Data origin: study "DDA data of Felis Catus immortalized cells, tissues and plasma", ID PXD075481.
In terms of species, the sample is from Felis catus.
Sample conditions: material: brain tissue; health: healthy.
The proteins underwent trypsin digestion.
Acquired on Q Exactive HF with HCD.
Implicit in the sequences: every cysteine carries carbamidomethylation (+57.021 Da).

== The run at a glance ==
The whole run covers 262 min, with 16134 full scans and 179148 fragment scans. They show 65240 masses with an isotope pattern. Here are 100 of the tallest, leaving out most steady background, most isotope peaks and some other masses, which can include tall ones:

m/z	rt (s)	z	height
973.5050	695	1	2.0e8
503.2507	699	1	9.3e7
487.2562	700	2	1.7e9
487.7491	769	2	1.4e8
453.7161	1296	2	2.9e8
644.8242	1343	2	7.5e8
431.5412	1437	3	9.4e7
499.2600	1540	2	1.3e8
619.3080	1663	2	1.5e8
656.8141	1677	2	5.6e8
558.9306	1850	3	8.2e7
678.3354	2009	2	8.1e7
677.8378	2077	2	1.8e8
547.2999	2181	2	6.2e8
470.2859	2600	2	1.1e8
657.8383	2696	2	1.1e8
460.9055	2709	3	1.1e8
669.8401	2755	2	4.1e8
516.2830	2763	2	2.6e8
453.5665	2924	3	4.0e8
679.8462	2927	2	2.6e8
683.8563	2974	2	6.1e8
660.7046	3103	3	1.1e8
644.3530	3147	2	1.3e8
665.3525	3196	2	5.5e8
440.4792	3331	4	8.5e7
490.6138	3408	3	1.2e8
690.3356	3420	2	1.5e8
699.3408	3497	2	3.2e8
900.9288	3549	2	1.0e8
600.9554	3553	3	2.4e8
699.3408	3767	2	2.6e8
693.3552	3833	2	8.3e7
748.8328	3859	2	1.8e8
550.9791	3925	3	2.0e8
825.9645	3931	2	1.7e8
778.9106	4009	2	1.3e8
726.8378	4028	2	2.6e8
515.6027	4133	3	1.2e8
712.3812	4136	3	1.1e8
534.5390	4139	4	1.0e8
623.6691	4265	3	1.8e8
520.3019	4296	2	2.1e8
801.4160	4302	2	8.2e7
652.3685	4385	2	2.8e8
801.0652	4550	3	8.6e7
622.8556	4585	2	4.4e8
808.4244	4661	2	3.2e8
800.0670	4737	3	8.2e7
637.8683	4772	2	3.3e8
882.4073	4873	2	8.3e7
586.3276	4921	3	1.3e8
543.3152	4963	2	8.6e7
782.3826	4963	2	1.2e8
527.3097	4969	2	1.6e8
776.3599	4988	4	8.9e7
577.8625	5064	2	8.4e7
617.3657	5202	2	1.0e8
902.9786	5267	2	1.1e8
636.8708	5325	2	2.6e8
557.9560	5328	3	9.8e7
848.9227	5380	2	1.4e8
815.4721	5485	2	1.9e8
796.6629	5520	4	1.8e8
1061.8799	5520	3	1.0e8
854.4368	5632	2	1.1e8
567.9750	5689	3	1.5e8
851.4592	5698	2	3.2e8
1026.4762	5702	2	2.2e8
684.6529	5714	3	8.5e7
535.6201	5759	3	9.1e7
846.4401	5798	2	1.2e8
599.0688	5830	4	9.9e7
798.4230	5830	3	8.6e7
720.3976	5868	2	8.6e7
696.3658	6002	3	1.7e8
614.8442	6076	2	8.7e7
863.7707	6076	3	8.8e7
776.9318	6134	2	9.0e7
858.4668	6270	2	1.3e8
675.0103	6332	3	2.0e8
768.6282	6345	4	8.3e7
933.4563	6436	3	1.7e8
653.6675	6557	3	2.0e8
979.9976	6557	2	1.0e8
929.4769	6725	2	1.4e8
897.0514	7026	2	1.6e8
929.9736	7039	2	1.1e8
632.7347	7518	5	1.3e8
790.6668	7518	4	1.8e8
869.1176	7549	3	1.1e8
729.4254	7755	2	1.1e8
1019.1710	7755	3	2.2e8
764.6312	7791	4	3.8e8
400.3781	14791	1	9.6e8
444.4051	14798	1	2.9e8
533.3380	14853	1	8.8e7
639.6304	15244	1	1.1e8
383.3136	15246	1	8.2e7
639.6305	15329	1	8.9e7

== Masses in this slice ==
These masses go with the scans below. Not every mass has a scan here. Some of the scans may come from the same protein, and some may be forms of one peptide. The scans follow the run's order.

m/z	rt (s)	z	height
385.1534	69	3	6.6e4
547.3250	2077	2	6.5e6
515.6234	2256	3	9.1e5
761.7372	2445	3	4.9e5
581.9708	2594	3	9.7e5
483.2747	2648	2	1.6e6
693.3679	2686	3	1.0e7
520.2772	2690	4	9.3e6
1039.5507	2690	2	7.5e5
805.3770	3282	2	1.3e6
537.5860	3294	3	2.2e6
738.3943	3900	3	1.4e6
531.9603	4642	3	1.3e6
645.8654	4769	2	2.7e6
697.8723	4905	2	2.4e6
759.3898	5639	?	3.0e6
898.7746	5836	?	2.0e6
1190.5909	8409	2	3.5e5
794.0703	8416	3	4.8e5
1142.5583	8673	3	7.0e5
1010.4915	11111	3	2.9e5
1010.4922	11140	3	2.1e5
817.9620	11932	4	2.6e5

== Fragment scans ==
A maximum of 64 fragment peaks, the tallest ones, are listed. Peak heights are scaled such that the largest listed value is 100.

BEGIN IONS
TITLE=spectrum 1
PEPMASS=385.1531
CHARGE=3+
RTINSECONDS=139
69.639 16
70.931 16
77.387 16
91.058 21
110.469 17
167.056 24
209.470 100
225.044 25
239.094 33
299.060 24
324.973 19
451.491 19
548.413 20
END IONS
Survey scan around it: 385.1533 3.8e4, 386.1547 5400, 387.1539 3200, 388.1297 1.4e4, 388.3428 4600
Possible sequences:
1) SCQTDDNWK (prob. 45%)
2) none of these (prob. 55%)
From: TRASH domain-containing protein (ZMYM2, A0ABI7ZM13), if the peptide is right
Peak identities: nothing assigned

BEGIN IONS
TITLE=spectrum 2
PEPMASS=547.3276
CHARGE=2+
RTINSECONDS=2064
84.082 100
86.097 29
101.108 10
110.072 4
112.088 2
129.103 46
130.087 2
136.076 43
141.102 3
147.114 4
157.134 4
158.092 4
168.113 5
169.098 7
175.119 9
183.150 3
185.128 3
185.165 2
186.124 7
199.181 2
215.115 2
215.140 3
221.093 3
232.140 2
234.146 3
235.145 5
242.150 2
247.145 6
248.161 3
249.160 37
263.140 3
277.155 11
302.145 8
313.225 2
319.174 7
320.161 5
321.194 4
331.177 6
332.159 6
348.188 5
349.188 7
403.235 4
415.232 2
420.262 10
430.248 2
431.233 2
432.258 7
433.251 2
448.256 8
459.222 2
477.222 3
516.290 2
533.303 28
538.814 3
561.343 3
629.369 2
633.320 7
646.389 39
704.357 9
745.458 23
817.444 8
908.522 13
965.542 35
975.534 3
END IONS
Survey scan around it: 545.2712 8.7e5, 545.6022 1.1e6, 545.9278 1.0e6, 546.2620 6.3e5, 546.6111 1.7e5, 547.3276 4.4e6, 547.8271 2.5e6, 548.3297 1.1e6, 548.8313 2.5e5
Possible sequences:
1) KGYVITISGR (prob. 99%)
From: HotDog ACOT-type domain-containing protein (ACOT7, A0ABI8AFG7)
Peak identities: 84.082: Imm-K-NH3, 136.076: Imm-Y, 646.389: y6, 965.542: y9, 86.097: Imm-L/I, 533.303: y5, 745.458: y7, 908.522: y8, 420.262: a4, 101.108: a1, 175.119: y1, 448.256: b4, 302.145: y3-NH3, 432.258: y4, 186.124: b2, 349.188: b3, 169.098: b2-NH3, 319.174: y3, 332.159: b3-NH3, 331.177: b3-H2O, 168.113: b2-H2O, 235.145: int. YV-CO, 320.161: int. GYV, 158.092: y1-NH3, 321.194: a3, 221.093: int. GY, 538.814: p-NH3(2+), 263.140: int. YV, 561.343: b5, 215.140: int. IT, 112.088: Imm-R-NH3, 431.233: b4-NH3, 415.232: y4-NH3, 629.369: y6-NH3, 232.140: y2, 215.115: y2-NH3, 430.248: b4-H2O

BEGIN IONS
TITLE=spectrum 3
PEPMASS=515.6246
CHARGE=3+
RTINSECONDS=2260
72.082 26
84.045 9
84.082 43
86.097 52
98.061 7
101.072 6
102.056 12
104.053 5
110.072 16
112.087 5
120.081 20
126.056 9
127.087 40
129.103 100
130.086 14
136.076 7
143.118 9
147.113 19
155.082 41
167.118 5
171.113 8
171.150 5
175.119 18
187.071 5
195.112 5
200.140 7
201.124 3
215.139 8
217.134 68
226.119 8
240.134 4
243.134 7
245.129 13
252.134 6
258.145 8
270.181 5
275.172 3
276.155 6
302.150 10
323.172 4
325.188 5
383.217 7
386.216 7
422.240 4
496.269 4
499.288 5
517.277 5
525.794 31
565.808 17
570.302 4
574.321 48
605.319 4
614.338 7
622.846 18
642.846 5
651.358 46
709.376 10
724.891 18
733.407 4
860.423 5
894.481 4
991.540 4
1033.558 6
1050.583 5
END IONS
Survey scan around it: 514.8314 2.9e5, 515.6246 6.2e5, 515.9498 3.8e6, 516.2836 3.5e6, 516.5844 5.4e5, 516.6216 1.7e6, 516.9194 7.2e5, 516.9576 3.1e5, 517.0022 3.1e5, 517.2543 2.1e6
Possible sequences:
1) AKLEEQLKETVEK (prob. 90%)
From: GrpE protein homolog (GRPEL1, A0ABI7ZW97)
Peak identities: 129.103: y1-H2O, 86.097: Imm-L/I, 84.082: Imm-K-NH3, 72.082: Imm-V, 147.113: y1, 130.086: y1-NH3, 102.056: Imm-E, 84.045: Imm-E-H2O, 258.145: y2-H2O, 200.140: b2, 276.155: y2, 101.072: Imm-Q, 605.319: y5, 733.407: y6

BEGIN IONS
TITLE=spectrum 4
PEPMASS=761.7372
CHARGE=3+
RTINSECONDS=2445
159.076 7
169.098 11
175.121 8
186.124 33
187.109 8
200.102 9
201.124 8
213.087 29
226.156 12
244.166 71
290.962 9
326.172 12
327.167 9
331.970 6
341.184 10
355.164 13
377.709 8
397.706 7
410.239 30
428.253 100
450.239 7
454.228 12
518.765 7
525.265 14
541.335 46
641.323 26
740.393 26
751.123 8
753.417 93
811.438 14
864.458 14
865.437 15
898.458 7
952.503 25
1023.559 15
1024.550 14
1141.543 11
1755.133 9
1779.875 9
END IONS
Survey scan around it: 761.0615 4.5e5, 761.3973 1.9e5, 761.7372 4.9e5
Possible sequences:
1) TGKPAADVASSSSVAAQPDIPSPK at M+2 (prob. 90%)
From: Piccolo presynaptic cytomatrix protein (PCLO, A0ABI7YPI8)
Peak identities: 428.253: y4, 753.417: y7, 244.166: y2, 541.335: y5, 186.124: int. GK, 410.239: y4-H2O, 213.087: int. PD, 740.393: b8, 641.323: b7, 952.503: y9, 1023.559: y10, 864.458: y8-NH3, 811.438: b9, 525.265: int. PAADVA, 355.164: int. PAAD, 226.156: y2-H2O, 454.228: int. QPDI, 326.172: int. PDI, 1141.543: b13-H2O, 169.098: int. PA, 200.102: int. AQ, 187.109: int. SV, 898.458: b10, 397.706: b9-NH3(2+), 159.076: b2

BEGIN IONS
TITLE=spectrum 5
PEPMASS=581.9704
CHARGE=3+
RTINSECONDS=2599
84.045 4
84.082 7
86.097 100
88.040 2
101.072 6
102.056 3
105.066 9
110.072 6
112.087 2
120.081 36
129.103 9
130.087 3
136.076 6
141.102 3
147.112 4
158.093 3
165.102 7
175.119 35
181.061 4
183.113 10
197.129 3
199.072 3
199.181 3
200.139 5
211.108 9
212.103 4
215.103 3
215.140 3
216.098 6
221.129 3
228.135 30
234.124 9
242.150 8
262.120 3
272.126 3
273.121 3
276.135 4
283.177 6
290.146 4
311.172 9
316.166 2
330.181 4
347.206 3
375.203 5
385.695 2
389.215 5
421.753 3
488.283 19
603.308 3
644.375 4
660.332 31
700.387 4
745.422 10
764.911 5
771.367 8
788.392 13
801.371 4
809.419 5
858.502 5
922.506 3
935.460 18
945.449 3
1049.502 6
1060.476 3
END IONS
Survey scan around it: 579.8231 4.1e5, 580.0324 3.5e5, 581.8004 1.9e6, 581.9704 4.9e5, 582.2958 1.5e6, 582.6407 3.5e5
Possible sequences:
1) SQESEELVVAGGGGLRR (prob. 90%)
From: Piccolo presynaptic cytomatrix protein (PCLO, A0ABI7YPI8)
Peak identities: 86.097: Imm-L/I, 175.119: y1, 101.072: Imm-Q, 216.098: b2, 764.911: y15(2+), 84.045: Imm-E-H2O, 700.387: y14(2+), 102.056: Imm-E, 158.093: y1-NH3, 421.753: y9(2+), 199.072: b2-NH3, 112.087: Imm-R-NH3
Likely also present: INFQGDVVDR, 2+, precursor 581.80. Ions: 228.135: b2, 290.146: y2, 375.203: b3, 389.215: y3, 488.283: y4, 603.308: y5, 660.332: y6, 788.392: y7, 935.460: y8, 1049.502: y9

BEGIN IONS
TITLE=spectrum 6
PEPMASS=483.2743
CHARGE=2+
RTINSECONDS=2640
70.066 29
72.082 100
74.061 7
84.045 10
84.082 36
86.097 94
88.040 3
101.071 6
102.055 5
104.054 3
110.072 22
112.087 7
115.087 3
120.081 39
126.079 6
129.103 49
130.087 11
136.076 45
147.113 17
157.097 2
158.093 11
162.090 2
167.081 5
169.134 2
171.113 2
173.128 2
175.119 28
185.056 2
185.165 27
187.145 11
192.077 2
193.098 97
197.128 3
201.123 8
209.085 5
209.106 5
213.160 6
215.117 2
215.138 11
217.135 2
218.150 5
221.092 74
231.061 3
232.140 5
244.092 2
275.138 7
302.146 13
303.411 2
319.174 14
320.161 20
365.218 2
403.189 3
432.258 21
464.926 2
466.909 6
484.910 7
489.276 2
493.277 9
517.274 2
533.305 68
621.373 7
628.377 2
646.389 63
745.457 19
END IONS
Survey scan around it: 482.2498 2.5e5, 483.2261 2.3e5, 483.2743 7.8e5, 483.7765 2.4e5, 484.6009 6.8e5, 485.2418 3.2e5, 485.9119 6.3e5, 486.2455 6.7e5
Compared with scan 2, this peptide measures about 128.11 Da lighter. Shared peaks include scan 2's y1, y2, y3, y4, y5, y6 and y7.
Possible sequences:
1) GYVITISGR (prob. 99%)
From: HotDog ACOT-type domain-containing protein (ACOT7, A0ABI8AFG7)
Peak identities: 72.082: Imm-V, 193.098: a2, 86.097: Imm-L/I, 221.092: b2, 533.305: y5, 646.389: y6, 136.076: Imm-Y, 175.119: y1, 185.165: int. VI-CO, 432.258: y4, 320.161: b3, 745.457: y7, 319.174: y3, 158.093: y1-NH3, 187.145: int. IT-CO, 215.138: int. IT, 201.123: int. IS, 74.061: Imm-T, 112.087: Imm-R-NH3, 213.160: int. VI, 232.140: y2, 197.128: int. IT-H2O, 173.128: int. IS-CO, 628.377: y6-H2O, 215.117: y2-NH3

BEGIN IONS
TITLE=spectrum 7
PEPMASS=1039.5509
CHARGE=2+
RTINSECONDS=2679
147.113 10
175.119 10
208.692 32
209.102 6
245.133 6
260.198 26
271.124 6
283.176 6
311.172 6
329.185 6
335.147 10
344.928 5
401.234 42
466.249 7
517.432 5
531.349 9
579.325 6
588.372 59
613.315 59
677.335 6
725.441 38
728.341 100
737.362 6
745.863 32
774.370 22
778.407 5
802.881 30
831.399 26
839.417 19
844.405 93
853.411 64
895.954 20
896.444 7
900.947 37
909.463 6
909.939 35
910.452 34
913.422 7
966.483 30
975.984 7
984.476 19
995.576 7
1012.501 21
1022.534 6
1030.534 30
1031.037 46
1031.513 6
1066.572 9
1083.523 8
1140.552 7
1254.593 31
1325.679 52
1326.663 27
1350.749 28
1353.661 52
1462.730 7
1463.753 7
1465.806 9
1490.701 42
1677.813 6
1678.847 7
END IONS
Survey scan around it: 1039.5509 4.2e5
Possible sequences:
1) IMRPDDANVAGNVHGGTILK (prob. 99%)
From: HotDog ACOT-type domain-containing protein (ACOT7, A0ABI8AFG7)
Peak identities: 728.341: b6, 844.405: b17-H2O(2+), 853.411: b17(2+), 613.315: b5, 588.372: y6, 1353.661: b13, 1031.037: p-NH3(2+), 1490.701: b14, 401.234: b3, 725.441: y7, 900.947: b18-H2O(2+), 909.939: b18(2+), 745.863: b14(2+), 1254.593: b12, 966.483: b19(2+), 1030.534: p-H2O(2+), 802.881: b16(2+), 1350.749: y14, 260.198: y2, 774.370: b15(2+), 1012.501: b9, 147.113: y1, 531.349: y5, 1083.523: b10, 995.576: y10, 1462.730: a14, 913.422: b8, 1140.552: b11, 329.185: int. GGTI, 245.133: b2, 737.362: b14-NH3(2+), 677.335: b13(2+)

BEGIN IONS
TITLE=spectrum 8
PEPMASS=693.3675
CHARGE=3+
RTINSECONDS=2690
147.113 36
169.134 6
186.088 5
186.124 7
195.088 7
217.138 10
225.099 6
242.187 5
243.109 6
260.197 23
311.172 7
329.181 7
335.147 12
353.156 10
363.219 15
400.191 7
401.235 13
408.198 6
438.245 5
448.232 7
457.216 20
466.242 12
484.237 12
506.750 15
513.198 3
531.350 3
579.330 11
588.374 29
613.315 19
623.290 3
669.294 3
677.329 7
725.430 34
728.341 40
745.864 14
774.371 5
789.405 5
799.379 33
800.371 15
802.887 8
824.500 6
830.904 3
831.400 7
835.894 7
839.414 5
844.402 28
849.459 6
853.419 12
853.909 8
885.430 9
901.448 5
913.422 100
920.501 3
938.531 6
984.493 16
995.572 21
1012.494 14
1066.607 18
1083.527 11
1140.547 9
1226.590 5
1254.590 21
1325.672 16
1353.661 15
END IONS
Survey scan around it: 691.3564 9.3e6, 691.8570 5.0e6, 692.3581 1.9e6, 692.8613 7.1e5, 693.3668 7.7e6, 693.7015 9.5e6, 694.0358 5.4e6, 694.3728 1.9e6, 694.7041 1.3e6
Same neutral mass as scan 7, at another charge and at about the same time. Shared peaks include that scan's b16(2+), b17(2+), y1, y2, y5, y6, y7 and y10.
Possible sequences:
1) IMRPDDANVAGNVHGGTILK (prob. 99%)
From: HotDog ACOT-type domain-containing protein (ACOT7, A0ABI8AFG7)
Peak identities: 913.422: b8, 728.341: b6, 147.113: y1, 725.430: y7, 799.379: b7, 588.374: y6, 844.402: b17-H2O(2+), 260.197: y2, 995.572: y10, 1254.590: b12, 457.216: b8(2+), 613.315: b5, 1066.607: y11, 984.493: a9, 1325.672: a13, 1353.661: b13, 506.750: b9(2+), 363.219: y7(2+), 1012.494: b9, 745.864: b14(2+), 401.235: b3, 853.419: b17(2+), 1083.527: b10, 353.156: int. HGGT, 217.138: a2, 1140.547: b11, 885.430: a8, 802.887: b16(2+), 195.088: int. HG, 329.181: int. GGTI, 677.329: b13(2+), 400.191: b7(2+), 824.500: y8, 243.109: int. AGN, 408.198: int. GNVH, 938.531: y9, 1226.590: a12, 242.187: y2-H2O, 774.371: b15(2+), 901.448: b18-NH3(2+), 186.088: int. AN, 513.198: int. PDDAN, 531.350: y5

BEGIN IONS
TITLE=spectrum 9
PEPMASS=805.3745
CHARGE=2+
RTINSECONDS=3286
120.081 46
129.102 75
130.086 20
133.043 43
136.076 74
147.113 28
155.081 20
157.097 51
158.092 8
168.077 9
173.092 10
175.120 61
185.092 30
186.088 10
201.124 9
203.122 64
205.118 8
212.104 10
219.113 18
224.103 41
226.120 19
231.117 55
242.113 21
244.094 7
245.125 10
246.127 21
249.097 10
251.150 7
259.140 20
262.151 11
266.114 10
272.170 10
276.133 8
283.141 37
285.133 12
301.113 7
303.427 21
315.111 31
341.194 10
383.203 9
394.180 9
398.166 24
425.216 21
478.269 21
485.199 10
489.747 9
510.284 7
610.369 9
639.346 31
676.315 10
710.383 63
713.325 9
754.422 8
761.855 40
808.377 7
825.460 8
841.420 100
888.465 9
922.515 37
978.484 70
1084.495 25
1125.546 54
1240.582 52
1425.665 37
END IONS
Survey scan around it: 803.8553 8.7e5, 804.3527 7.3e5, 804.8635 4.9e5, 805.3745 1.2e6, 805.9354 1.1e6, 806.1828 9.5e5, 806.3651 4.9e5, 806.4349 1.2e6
Possible sequences:
1) SPGQDFHMATLYSR (prob. 99%)
From: Prostaglandin-H2 D-isomerase (PTGDS, Q29487)
Peak identities: 841.420: y7, 136.076: Imm-Y, 978.484: y8, 710.383: y6, 175.120: y1, 1125.546: y9, 1240.582: y10, 157.097: a2, 120.081: Imm-F, 224.103: b3-H2O, 761.855: y13(2+), 1425.665: y12, 283.141: int. PGQ, 639.346: y5, 185.092: b2, 398.166: int. PGQD, 242.113: b3, 425.216: y3, 155.081: int. PG, 285.133: int. FH, 262.151: y2, 485.199: b5, 245.125: y2-NH3, 186.088: int. GQ, 676.315: y11-NH3(2+), 173.092: int. AT, 489.747: y8(2+), 713.325: y12(2+), 158.092: y1-NH3, 244.094: int. QD, 301.113: int. GQD

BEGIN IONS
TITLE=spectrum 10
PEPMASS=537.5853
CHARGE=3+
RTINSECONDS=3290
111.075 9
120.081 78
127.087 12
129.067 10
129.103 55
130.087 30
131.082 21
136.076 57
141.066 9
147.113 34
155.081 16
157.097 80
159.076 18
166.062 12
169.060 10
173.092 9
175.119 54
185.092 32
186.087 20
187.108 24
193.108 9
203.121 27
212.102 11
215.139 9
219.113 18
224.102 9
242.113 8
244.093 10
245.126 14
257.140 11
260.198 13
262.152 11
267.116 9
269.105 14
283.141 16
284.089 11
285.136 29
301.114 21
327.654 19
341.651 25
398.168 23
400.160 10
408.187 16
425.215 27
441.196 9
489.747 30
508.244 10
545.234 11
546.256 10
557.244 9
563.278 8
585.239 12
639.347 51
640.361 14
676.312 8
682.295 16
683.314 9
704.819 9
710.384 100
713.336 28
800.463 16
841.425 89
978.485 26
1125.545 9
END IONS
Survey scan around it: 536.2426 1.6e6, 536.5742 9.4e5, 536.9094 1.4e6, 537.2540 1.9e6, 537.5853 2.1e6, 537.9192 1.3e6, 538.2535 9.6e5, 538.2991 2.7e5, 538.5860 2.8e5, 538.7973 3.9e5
Possible sequences:
1) SPGQDFHMATLYSR at M+1 (prob. 99%)
From: Prostaglandin-H2 D-isomerase (PTGDS, Q29487)
Peak identities: 710.384: y6, 841.425: y7, 157.097: a2, 120.081: Imm-F, 136.076: Imm-Y, 175.119: y1, 639.347: y5, 185.092: b2, 489.747: y8(2+), 285.136: int. FH, 713.336: y12(2+), 425.215: y3, 978.485: y8, 398.168: int. PGQD, 301.114: int. GQD, 186.087: int. GQ, 155.081: int. PG, 408.187: y3-NH3, 682.295: int. PGQDFH, 283.141: int. PGQ, 245.126: y2-NH3, 269.105: int. HM, 127.087: int. PG-CO, 262.152: y2, 545.234: int. PGQDF, 257.140: int. FH-CO, 508.244: y13(3+), 400.160: int. DFH, 244.093: int. QD, 1125.545: y9, 704.819: y12-NH3(2+), 224.102: b3-H2O, 173.092: int. AT, 215.139: int. TL, 563.278: y9(2+), 676.312: y11-NH3(2+), 242.113: b3

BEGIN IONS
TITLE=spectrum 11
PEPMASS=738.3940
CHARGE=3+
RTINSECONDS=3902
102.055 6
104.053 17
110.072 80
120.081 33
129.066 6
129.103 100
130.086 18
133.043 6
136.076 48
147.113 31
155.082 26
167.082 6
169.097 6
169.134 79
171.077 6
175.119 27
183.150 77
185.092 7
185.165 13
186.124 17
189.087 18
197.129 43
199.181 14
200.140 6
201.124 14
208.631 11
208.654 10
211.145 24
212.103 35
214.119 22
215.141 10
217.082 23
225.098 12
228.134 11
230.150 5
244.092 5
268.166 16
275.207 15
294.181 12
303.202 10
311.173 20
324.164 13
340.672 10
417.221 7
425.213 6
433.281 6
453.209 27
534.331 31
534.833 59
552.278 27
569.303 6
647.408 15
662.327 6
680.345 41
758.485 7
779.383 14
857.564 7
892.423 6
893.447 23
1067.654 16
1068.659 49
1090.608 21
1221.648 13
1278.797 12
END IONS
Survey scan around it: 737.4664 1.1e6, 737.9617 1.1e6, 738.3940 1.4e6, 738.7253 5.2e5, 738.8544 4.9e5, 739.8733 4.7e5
Possible sequences:
1) HSVEVQVNVMSENILTGTKK (prob. 99%)
From: HotDog ACOT-type domain-containing protein (ACOT7, A0ABI8AFG7)
Peak identities: 129.103: y1-H2O, 110.072: Imm-H, 680.345: b6, 147.113: y1, 534.331: y5, 552.278: b5, 453.209: b4, 893.447: b8, 1090.608: y10, 130.086: y1-NH3, 104.053: Imm-M, 275.207: y2, 647.408: y6, 324.164: b3, 1221.648: y11, 225.098: b2, 208.631: y4-NH3(2+), 340.672: b6(2+), 662.327: b6-H2O, 425.213: a4, 433.281: y4, 102.055: Imm-E

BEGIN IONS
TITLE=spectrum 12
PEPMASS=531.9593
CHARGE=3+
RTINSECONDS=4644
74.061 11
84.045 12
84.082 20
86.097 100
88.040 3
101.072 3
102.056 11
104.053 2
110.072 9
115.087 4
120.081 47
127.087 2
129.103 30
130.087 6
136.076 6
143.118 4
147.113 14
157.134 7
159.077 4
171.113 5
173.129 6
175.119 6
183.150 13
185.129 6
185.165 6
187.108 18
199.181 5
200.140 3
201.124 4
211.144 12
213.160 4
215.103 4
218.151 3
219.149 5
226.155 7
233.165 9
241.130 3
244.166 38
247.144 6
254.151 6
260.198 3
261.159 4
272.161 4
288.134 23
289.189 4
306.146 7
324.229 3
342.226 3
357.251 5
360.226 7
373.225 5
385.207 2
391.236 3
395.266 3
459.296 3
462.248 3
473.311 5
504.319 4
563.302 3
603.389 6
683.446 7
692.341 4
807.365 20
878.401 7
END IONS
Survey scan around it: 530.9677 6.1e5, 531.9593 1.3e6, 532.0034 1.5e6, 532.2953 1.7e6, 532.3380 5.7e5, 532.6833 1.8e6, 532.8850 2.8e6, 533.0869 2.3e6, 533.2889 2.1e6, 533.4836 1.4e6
Possible sequences:
1) TRGFTEDAIVFLPK (prob. 99%)
From: Prostaglandin-H2 D-isomerase (PTGDS, Q29487)
Peak identities: 86.097: Imm-L/I, 120.081: Imm-F, 244.166: y2, 129.103: y1-H2O, 288.134: int. GFT-H2O, 807.365: b7, 84.082: Imm-K-NH3, 147.113: y1, 183.150: int. LP-CO, 211.144: int. LP, 84.045: Imm-E-H2O, 102.056: Imm-E, 74.061: y1(2+), 233.165: int. FL-CO, 306.146: int. GFT, 226.155: y2-H2O, 878.401: b8, 157.134: int. AI-CO, 603.389: y5, 130.087: y1-NH3, 185.129: int. AI, 247.144: int. VF, 185.165: int. IV-CO, 473.311: int. IVFL, 357.251: y3, 219.149: int. VF-CO, 213.160: int. IV, 261.159: int. FL, 504.319: y4, 692.341: b6, 462.248: b4, 563.302: b5, 241.130: b2-NH3, 88.040: Imm-D

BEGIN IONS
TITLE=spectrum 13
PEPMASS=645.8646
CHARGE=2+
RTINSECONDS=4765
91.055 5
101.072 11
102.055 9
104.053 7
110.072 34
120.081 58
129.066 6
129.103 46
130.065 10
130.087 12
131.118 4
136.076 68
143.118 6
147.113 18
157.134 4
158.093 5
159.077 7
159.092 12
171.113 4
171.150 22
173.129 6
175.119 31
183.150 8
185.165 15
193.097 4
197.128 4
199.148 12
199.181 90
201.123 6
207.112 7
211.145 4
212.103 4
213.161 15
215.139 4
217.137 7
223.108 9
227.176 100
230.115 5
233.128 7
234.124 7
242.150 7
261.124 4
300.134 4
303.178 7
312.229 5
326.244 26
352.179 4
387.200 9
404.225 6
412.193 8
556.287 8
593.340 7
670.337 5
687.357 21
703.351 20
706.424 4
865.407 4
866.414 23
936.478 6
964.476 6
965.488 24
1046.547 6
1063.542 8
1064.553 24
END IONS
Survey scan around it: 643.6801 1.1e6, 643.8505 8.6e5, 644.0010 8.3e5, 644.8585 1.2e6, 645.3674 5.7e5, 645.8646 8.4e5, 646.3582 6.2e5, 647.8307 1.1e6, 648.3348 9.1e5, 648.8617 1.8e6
Possible sequences:
1) LLQDDITFGLR (prob. 99%)
From: Piccolo presynaptic cytomatrix protein (PCLO, A0ABI7YPI8)
Peak identities: 227.176: b2, 199.181: a2, 120.081: Imm-F, 175.119: y1, 101.072: Imm-Q, 593.340: y5, 936.478: y8, 158.093: y1-NH3, 706.424: y6

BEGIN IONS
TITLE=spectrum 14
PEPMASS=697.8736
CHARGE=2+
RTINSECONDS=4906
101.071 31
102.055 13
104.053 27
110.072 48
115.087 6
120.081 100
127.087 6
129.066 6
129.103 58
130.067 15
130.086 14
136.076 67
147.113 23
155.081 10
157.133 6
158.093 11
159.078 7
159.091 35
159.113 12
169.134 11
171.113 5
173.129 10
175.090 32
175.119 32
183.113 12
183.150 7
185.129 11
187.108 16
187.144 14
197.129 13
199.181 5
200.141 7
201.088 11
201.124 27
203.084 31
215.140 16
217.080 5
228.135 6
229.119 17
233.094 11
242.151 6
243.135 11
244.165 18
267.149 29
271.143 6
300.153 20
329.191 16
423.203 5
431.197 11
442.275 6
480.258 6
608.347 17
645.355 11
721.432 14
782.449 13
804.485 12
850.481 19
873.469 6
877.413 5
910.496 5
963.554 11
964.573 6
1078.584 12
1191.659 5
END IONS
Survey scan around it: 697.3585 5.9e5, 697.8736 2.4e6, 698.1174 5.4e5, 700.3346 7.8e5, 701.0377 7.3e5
Possible sequences:
1) FFQVDIAENALK (prob. 90%)
From: Arginine-hydroxylase NDUFAF5, mitochondrial (NDUFAF5, A0ABI7XH11)
Peak identities: 120.081: Imm-F, 129.103: y1-H2O, 101.071: Imm-Q, 267.149: a2, 147.113: y1, 130.086: y1-NH3, 102.055: Imm-E, 645.355: y6, 873.469: y8, 423.203: b3
Likely also present: MALDIEIAAYRK, 2+, precursor 697.38. Ions: 203.084: b2, 431.197: b4, 608.347: y5, 721.432: y6, 850.481: y7, 1078.584: y9

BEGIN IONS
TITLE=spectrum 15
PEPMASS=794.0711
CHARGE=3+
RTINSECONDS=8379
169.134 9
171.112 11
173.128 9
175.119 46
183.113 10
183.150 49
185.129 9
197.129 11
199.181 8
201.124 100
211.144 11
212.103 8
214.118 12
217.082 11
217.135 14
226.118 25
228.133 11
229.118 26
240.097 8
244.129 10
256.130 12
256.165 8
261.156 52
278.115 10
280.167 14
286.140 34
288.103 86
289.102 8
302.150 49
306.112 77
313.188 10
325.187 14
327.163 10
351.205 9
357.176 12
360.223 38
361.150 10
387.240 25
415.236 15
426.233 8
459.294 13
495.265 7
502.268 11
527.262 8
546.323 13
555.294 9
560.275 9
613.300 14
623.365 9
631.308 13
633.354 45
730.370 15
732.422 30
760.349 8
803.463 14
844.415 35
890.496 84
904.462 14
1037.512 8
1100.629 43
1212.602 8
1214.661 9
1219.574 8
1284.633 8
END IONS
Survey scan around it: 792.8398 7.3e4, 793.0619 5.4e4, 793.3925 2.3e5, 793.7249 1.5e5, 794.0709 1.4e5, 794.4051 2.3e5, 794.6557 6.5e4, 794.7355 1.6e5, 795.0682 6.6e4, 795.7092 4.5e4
Possible sequences:
1) SSMMPGFLSEVNPLSAVSSVVNK (prob. 99%)
From: Piccolo presynaptic cytomatrix protein (PCLO, A0ABI7YPI8)
Peak identities: 288.103: b3-H2O, 890.496: y9, 306.112: b3, 261.156: y2, 302.150: int. PGF, 633.354: y6, 1100.629: y11, 360.223: y3, 732.422: y7, 415.236: int. PGFL, 325.187: int. NPL, 803.463: y8, 631.308: int. PGFLSE, 459.294: y4, 546.323: y5, 502.268: int. PGFLS, 278.115: a3, 244.129: y2-NH3, 313.188: int. VVN, 1214.661: y12

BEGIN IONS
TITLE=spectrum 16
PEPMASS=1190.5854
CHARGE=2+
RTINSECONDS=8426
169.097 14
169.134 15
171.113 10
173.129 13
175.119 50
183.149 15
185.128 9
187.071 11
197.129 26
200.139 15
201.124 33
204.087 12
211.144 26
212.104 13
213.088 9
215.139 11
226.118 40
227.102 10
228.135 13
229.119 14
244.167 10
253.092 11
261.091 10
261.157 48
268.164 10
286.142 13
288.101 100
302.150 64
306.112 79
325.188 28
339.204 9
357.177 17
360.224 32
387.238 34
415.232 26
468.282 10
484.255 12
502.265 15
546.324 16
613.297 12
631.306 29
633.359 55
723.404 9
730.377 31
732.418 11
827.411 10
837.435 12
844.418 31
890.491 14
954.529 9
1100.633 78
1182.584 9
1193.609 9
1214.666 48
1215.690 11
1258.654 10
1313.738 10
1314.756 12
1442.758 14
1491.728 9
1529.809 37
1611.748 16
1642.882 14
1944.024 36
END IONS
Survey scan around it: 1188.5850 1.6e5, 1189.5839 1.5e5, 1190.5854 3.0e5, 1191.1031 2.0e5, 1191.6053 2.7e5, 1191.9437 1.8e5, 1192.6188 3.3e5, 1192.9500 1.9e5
Same neutral mass as scan 15, at another charge. The peaks in common include that scan's y2, y3, y5, y6, y7, y9, y11 and y12.
Possible sequences:
1) SSMMPGFLSEVNPLSAVSSVVNK (prob. 99%)
From: Piccolo presynaptic cytomatrix protein (PCLO, A0ABI7YPI8)
Peak identities: 288.101: b3-H2O, 306.112: b3, 1100.633: y11, 302.150: int. PGF, 633.359: y6, 261.157: y2, 1214.666: y12, 1529.809: y15, 1944.024: y19, 201.124: int. LS, 360.224: y3, 631.306: int. PGFLSE, 325.188: int. NPL, 415.232: int. PGFL, 211.144: int. PL, 546.324: y5, 183.149: int. PL-CO, 502.265: int. PGFLS, 1642.882: y16, 1442.758: y14, 890.491: y9, 229.119: int. EV, 212.104: int. NP, 173.129: int. LS-CO, 732.418: y7, 468.282: int. PLSAV, 1313.738: y13, 171.113: int. AV

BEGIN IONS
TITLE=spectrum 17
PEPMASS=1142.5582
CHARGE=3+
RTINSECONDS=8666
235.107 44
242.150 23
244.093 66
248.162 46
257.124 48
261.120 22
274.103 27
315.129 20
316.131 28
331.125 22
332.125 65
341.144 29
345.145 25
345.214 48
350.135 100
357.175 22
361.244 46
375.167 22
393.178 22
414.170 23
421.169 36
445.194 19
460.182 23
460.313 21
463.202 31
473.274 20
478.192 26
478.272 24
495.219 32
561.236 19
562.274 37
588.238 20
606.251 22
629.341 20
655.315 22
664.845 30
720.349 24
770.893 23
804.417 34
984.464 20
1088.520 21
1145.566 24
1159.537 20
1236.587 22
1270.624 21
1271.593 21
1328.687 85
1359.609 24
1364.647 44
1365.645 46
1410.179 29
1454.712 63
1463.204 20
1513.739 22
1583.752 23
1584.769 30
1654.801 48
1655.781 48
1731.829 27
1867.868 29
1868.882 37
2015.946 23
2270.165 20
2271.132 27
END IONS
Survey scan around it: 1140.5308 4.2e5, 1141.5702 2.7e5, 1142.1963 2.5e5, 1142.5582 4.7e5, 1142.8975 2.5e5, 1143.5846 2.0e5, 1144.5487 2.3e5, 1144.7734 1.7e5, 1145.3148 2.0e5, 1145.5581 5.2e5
Possible sequences:
1) LFGFGASIFSQASNLISTAGQPGSQSQSALGAPTK (prob. 60%)
2) none of these (prob. 40%)
From: Piccolo presynaptic cytomatrix protein (PCLO, A0ABI7YPI8), if the peptide is right
Peak identities: 1328.687: y14, 345.214: y3, 248.162: y2, 664.845: y14(2+), 1584.769: y17, 2271.132: y24, 720.349: y15-NH3(2+), 1513.739: y16, 473.274: y5

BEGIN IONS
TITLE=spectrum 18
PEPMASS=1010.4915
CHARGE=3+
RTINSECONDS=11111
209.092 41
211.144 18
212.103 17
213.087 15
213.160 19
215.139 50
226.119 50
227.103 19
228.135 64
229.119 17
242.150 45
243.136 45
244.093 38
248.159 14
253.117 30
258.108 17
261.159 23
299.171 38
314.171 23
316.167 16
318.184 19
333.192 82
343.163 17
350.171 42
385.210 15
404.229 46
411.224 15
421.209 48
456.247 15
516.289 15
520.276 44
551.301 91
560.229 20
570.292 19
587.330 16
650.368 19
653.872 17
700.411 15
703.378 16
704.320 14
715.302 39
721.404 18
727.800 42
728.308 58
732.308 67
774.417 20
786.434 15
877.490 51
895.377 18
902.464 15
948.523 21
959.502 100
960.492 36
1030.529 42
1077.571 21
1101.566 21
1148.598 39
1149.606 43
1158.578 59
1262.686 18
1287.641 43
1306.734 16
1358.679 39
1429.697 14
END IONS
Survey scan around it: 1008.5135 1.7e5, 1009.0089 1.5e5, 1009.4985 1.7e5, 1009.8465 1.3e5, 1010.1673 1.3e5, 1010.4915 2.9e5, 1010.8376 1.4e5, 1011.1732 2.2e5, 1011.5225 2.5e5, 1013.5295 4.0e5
Possible sequences:
1) AIEAANAYGSILQAVQAAEGAAGQALQEASR (prob. 90%)
From: Laminin subunit alpha 5 (LAMA5, A0ABI7WF80)
Peak identities: 959.502: y9, 333.192: y3, 1158.578: y12, 421.209: int. YGSI, 1287.641: y13, 1030.529: y10, 1358.679: y14, 299.171: int. QAV, 314.171: b3, 1101.566: y11, 774.417: y7, 570.292: b6, 258.108: int. AEG, 703.378: y6, 316.167: y3-NH3, 902.464: y8, 456.247: b5, 385.210: b4, 1429.697: y15

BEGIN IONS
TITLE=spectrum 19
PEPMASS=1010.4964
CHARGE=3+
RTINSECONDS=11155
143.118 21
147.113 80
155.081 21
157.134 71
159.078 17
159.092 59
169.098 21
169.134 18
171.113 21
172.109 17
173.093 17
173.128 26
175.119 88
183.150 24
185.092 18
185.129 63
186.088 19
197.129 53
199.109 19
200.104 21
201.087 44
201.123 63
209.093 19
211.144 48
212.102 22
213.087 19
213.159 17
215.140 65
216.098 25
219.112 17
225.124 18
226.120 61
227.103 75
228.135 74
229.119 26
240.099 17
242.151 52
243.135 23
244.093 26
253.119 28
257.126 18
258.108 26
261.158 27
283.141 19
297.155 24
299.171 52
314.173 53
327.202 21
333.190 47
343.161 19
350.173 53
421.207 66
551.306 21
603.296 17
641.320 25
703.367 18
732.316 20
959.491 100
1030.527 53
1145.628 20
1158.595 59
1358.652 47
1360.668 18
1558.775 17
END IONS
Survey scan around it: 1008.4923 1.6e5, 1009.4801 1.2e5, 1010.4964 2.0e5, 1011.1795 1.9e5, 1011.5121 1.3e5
Same precursor as scan 18. Recurring here: that scan's b3, y3, y6, y9, y10, y12 and y14.
Possible sequences:
1) AIEAANAYGSILQAVQAAEGAAGQALQEASR (prob. 90%)
From: Laminin subunit alpha 5 (LAMA5, A0ABI7WF80)
Peak identities: 959.491: y9, 175.119: y1, 157.134: a2, 421.207: int. YGSI, 185.129: b2, 1158.595: y12, 314.173: b3, 1030.527: y10, 299.171: int. QAV, 333.190: y3, 1358.652: y14, 258.108: int. AEG, 641.320: b7, 200.104: int. GAA, 257.126: int. AAN, 703.367: y6, 240.099: int. AEG-H2O

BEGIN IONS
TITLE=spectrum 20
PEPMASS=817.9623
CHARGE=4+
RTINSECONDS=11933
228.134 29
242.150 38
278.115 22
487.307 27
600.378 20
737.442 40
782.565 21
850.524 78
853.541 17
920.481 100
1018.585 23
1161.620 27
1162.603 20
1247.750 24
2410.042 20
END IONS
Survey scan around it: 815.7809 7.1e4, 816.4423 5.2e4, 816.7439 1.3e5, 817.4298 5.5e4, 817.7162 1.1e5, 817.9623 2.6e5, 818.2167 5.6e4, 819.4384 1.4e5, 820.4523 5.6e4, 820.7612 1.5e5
Possible sequences:
1) VVSHPITGEIQLQINYDLGNLIIHILQAR at M+1 (prob. 65%)
2) VVSHPITGEIQLQIN(+0.98)YDLGNLIIHILQAR (prob. 15%)
3) none of these (prob. 20%)
Either deamidation, or the instrument picked a heavier isotope.
From: Piccolo presynaptic cytomatrix protein (PCLO, A0ABI7YPI8), if the peptide is right
Peak identities, assuming the first: 920.481: b9, 850.524: y7, 737.442: y6, 242.150: int. IQ, 228.134: int. IN, 487.307: y4, 1161.620: b11, 1247.750: y11, 278.115: int. NY, 600.378: y5

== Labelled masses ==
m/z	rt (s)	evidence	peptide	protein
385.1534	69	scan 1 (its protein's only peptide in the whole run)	SCQTDDNWK (only a guess)	ZMYM2, if the peptide is right (rests on one peptide)
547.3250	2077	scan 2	KGYVITISGR	ACOT7
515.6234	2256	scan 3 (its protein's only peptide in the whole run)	AKLEEQLKETVEK	GRPEL1 (rests on one peptide)
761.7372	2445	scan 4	TGKPAADVASSSSVAAQPDIPSPK at M+2	PCLO
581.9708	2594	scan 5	SQESEELVVAGGGGLRR	PCLO
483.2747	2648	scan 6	GYVITISGR	ACOT7
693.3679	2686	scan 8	IMRPDDANVAGNVHGGTILK	ACOT7
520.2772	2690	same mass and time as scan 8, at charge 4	IMRPDDANVAGNVHGGTILK	ACOT7
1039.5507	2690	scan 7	IMRPDDANVAGNVHGGTILK	ACOT7
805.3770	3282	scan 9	SPGQDFHMATLYSR	PTGDS
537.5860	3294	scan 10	SPGQDFHMATLYSR at M+1	PTGDS
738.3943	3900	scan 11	HSVEVQVNVMSENILTGTKK	ACOT7
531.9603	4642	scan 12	TRGFTEDAIVFLPK	PTGDS
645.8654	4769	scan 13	LLQDDITFGLR	PCLO
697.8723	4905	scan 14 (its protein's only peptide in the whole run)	FFQVDIAENALK	NDUFAF5 (rests on one peptide)
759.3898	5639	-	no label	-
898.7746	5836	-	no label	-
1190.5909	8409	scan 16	SSMMPGFLSEVNPLSAVSSVVNK	PCLO
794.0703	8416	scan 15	SSMMPGFLSEVNPLSAVSSVVNK	PCLO
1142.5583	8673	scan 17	LFGFGASIFSQASNLISTAGQPGSQSQSALGAPTK (uncertain)	PCLO, if the peptide is right
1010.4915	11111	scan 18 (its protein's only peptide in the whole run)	AIEAANAYGSILQAVQAAEGAAGQALQEASR	LAMA5 (rests on one peptide)
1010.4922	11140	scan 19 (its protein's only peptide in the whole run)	AIEAANAYGSILQAVQAAEGAAGQALQEASR	LAMA5 (rests on one peptide)
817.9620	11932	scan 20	VVSHPITGEIQLQINYDLGNLIIHILQAR at M+1 (uncertain)	PCLO, if the peptide is right

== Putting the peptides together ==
- Scans 2, 6, 7, 8 and 11: 4 peptides of HotDog ACOT-type domain-containing protein (ACOT7, A0ABI8AFG7). These scans cover residues 98-117, 173-192 and 325-334 of its 419 residues.
- Scans 4, 5, 13, 15 and 16: 4 peptides of Piccolo presynaptic cytomatrix protein (PCLO, A0ABI7YPI8). These scans cover residues 153-175, 784-807, 1655-1671 and 4247-4257 of its 5214 residues. Scans 17 and 20 may belong here too.
- Scans 9, 10 and 12: 2 peptides of Prostaglandin-H2 D-isomerase (PTGDS, Q29487). These scans cover residues 138-151 and 169-182 of its 191 residues.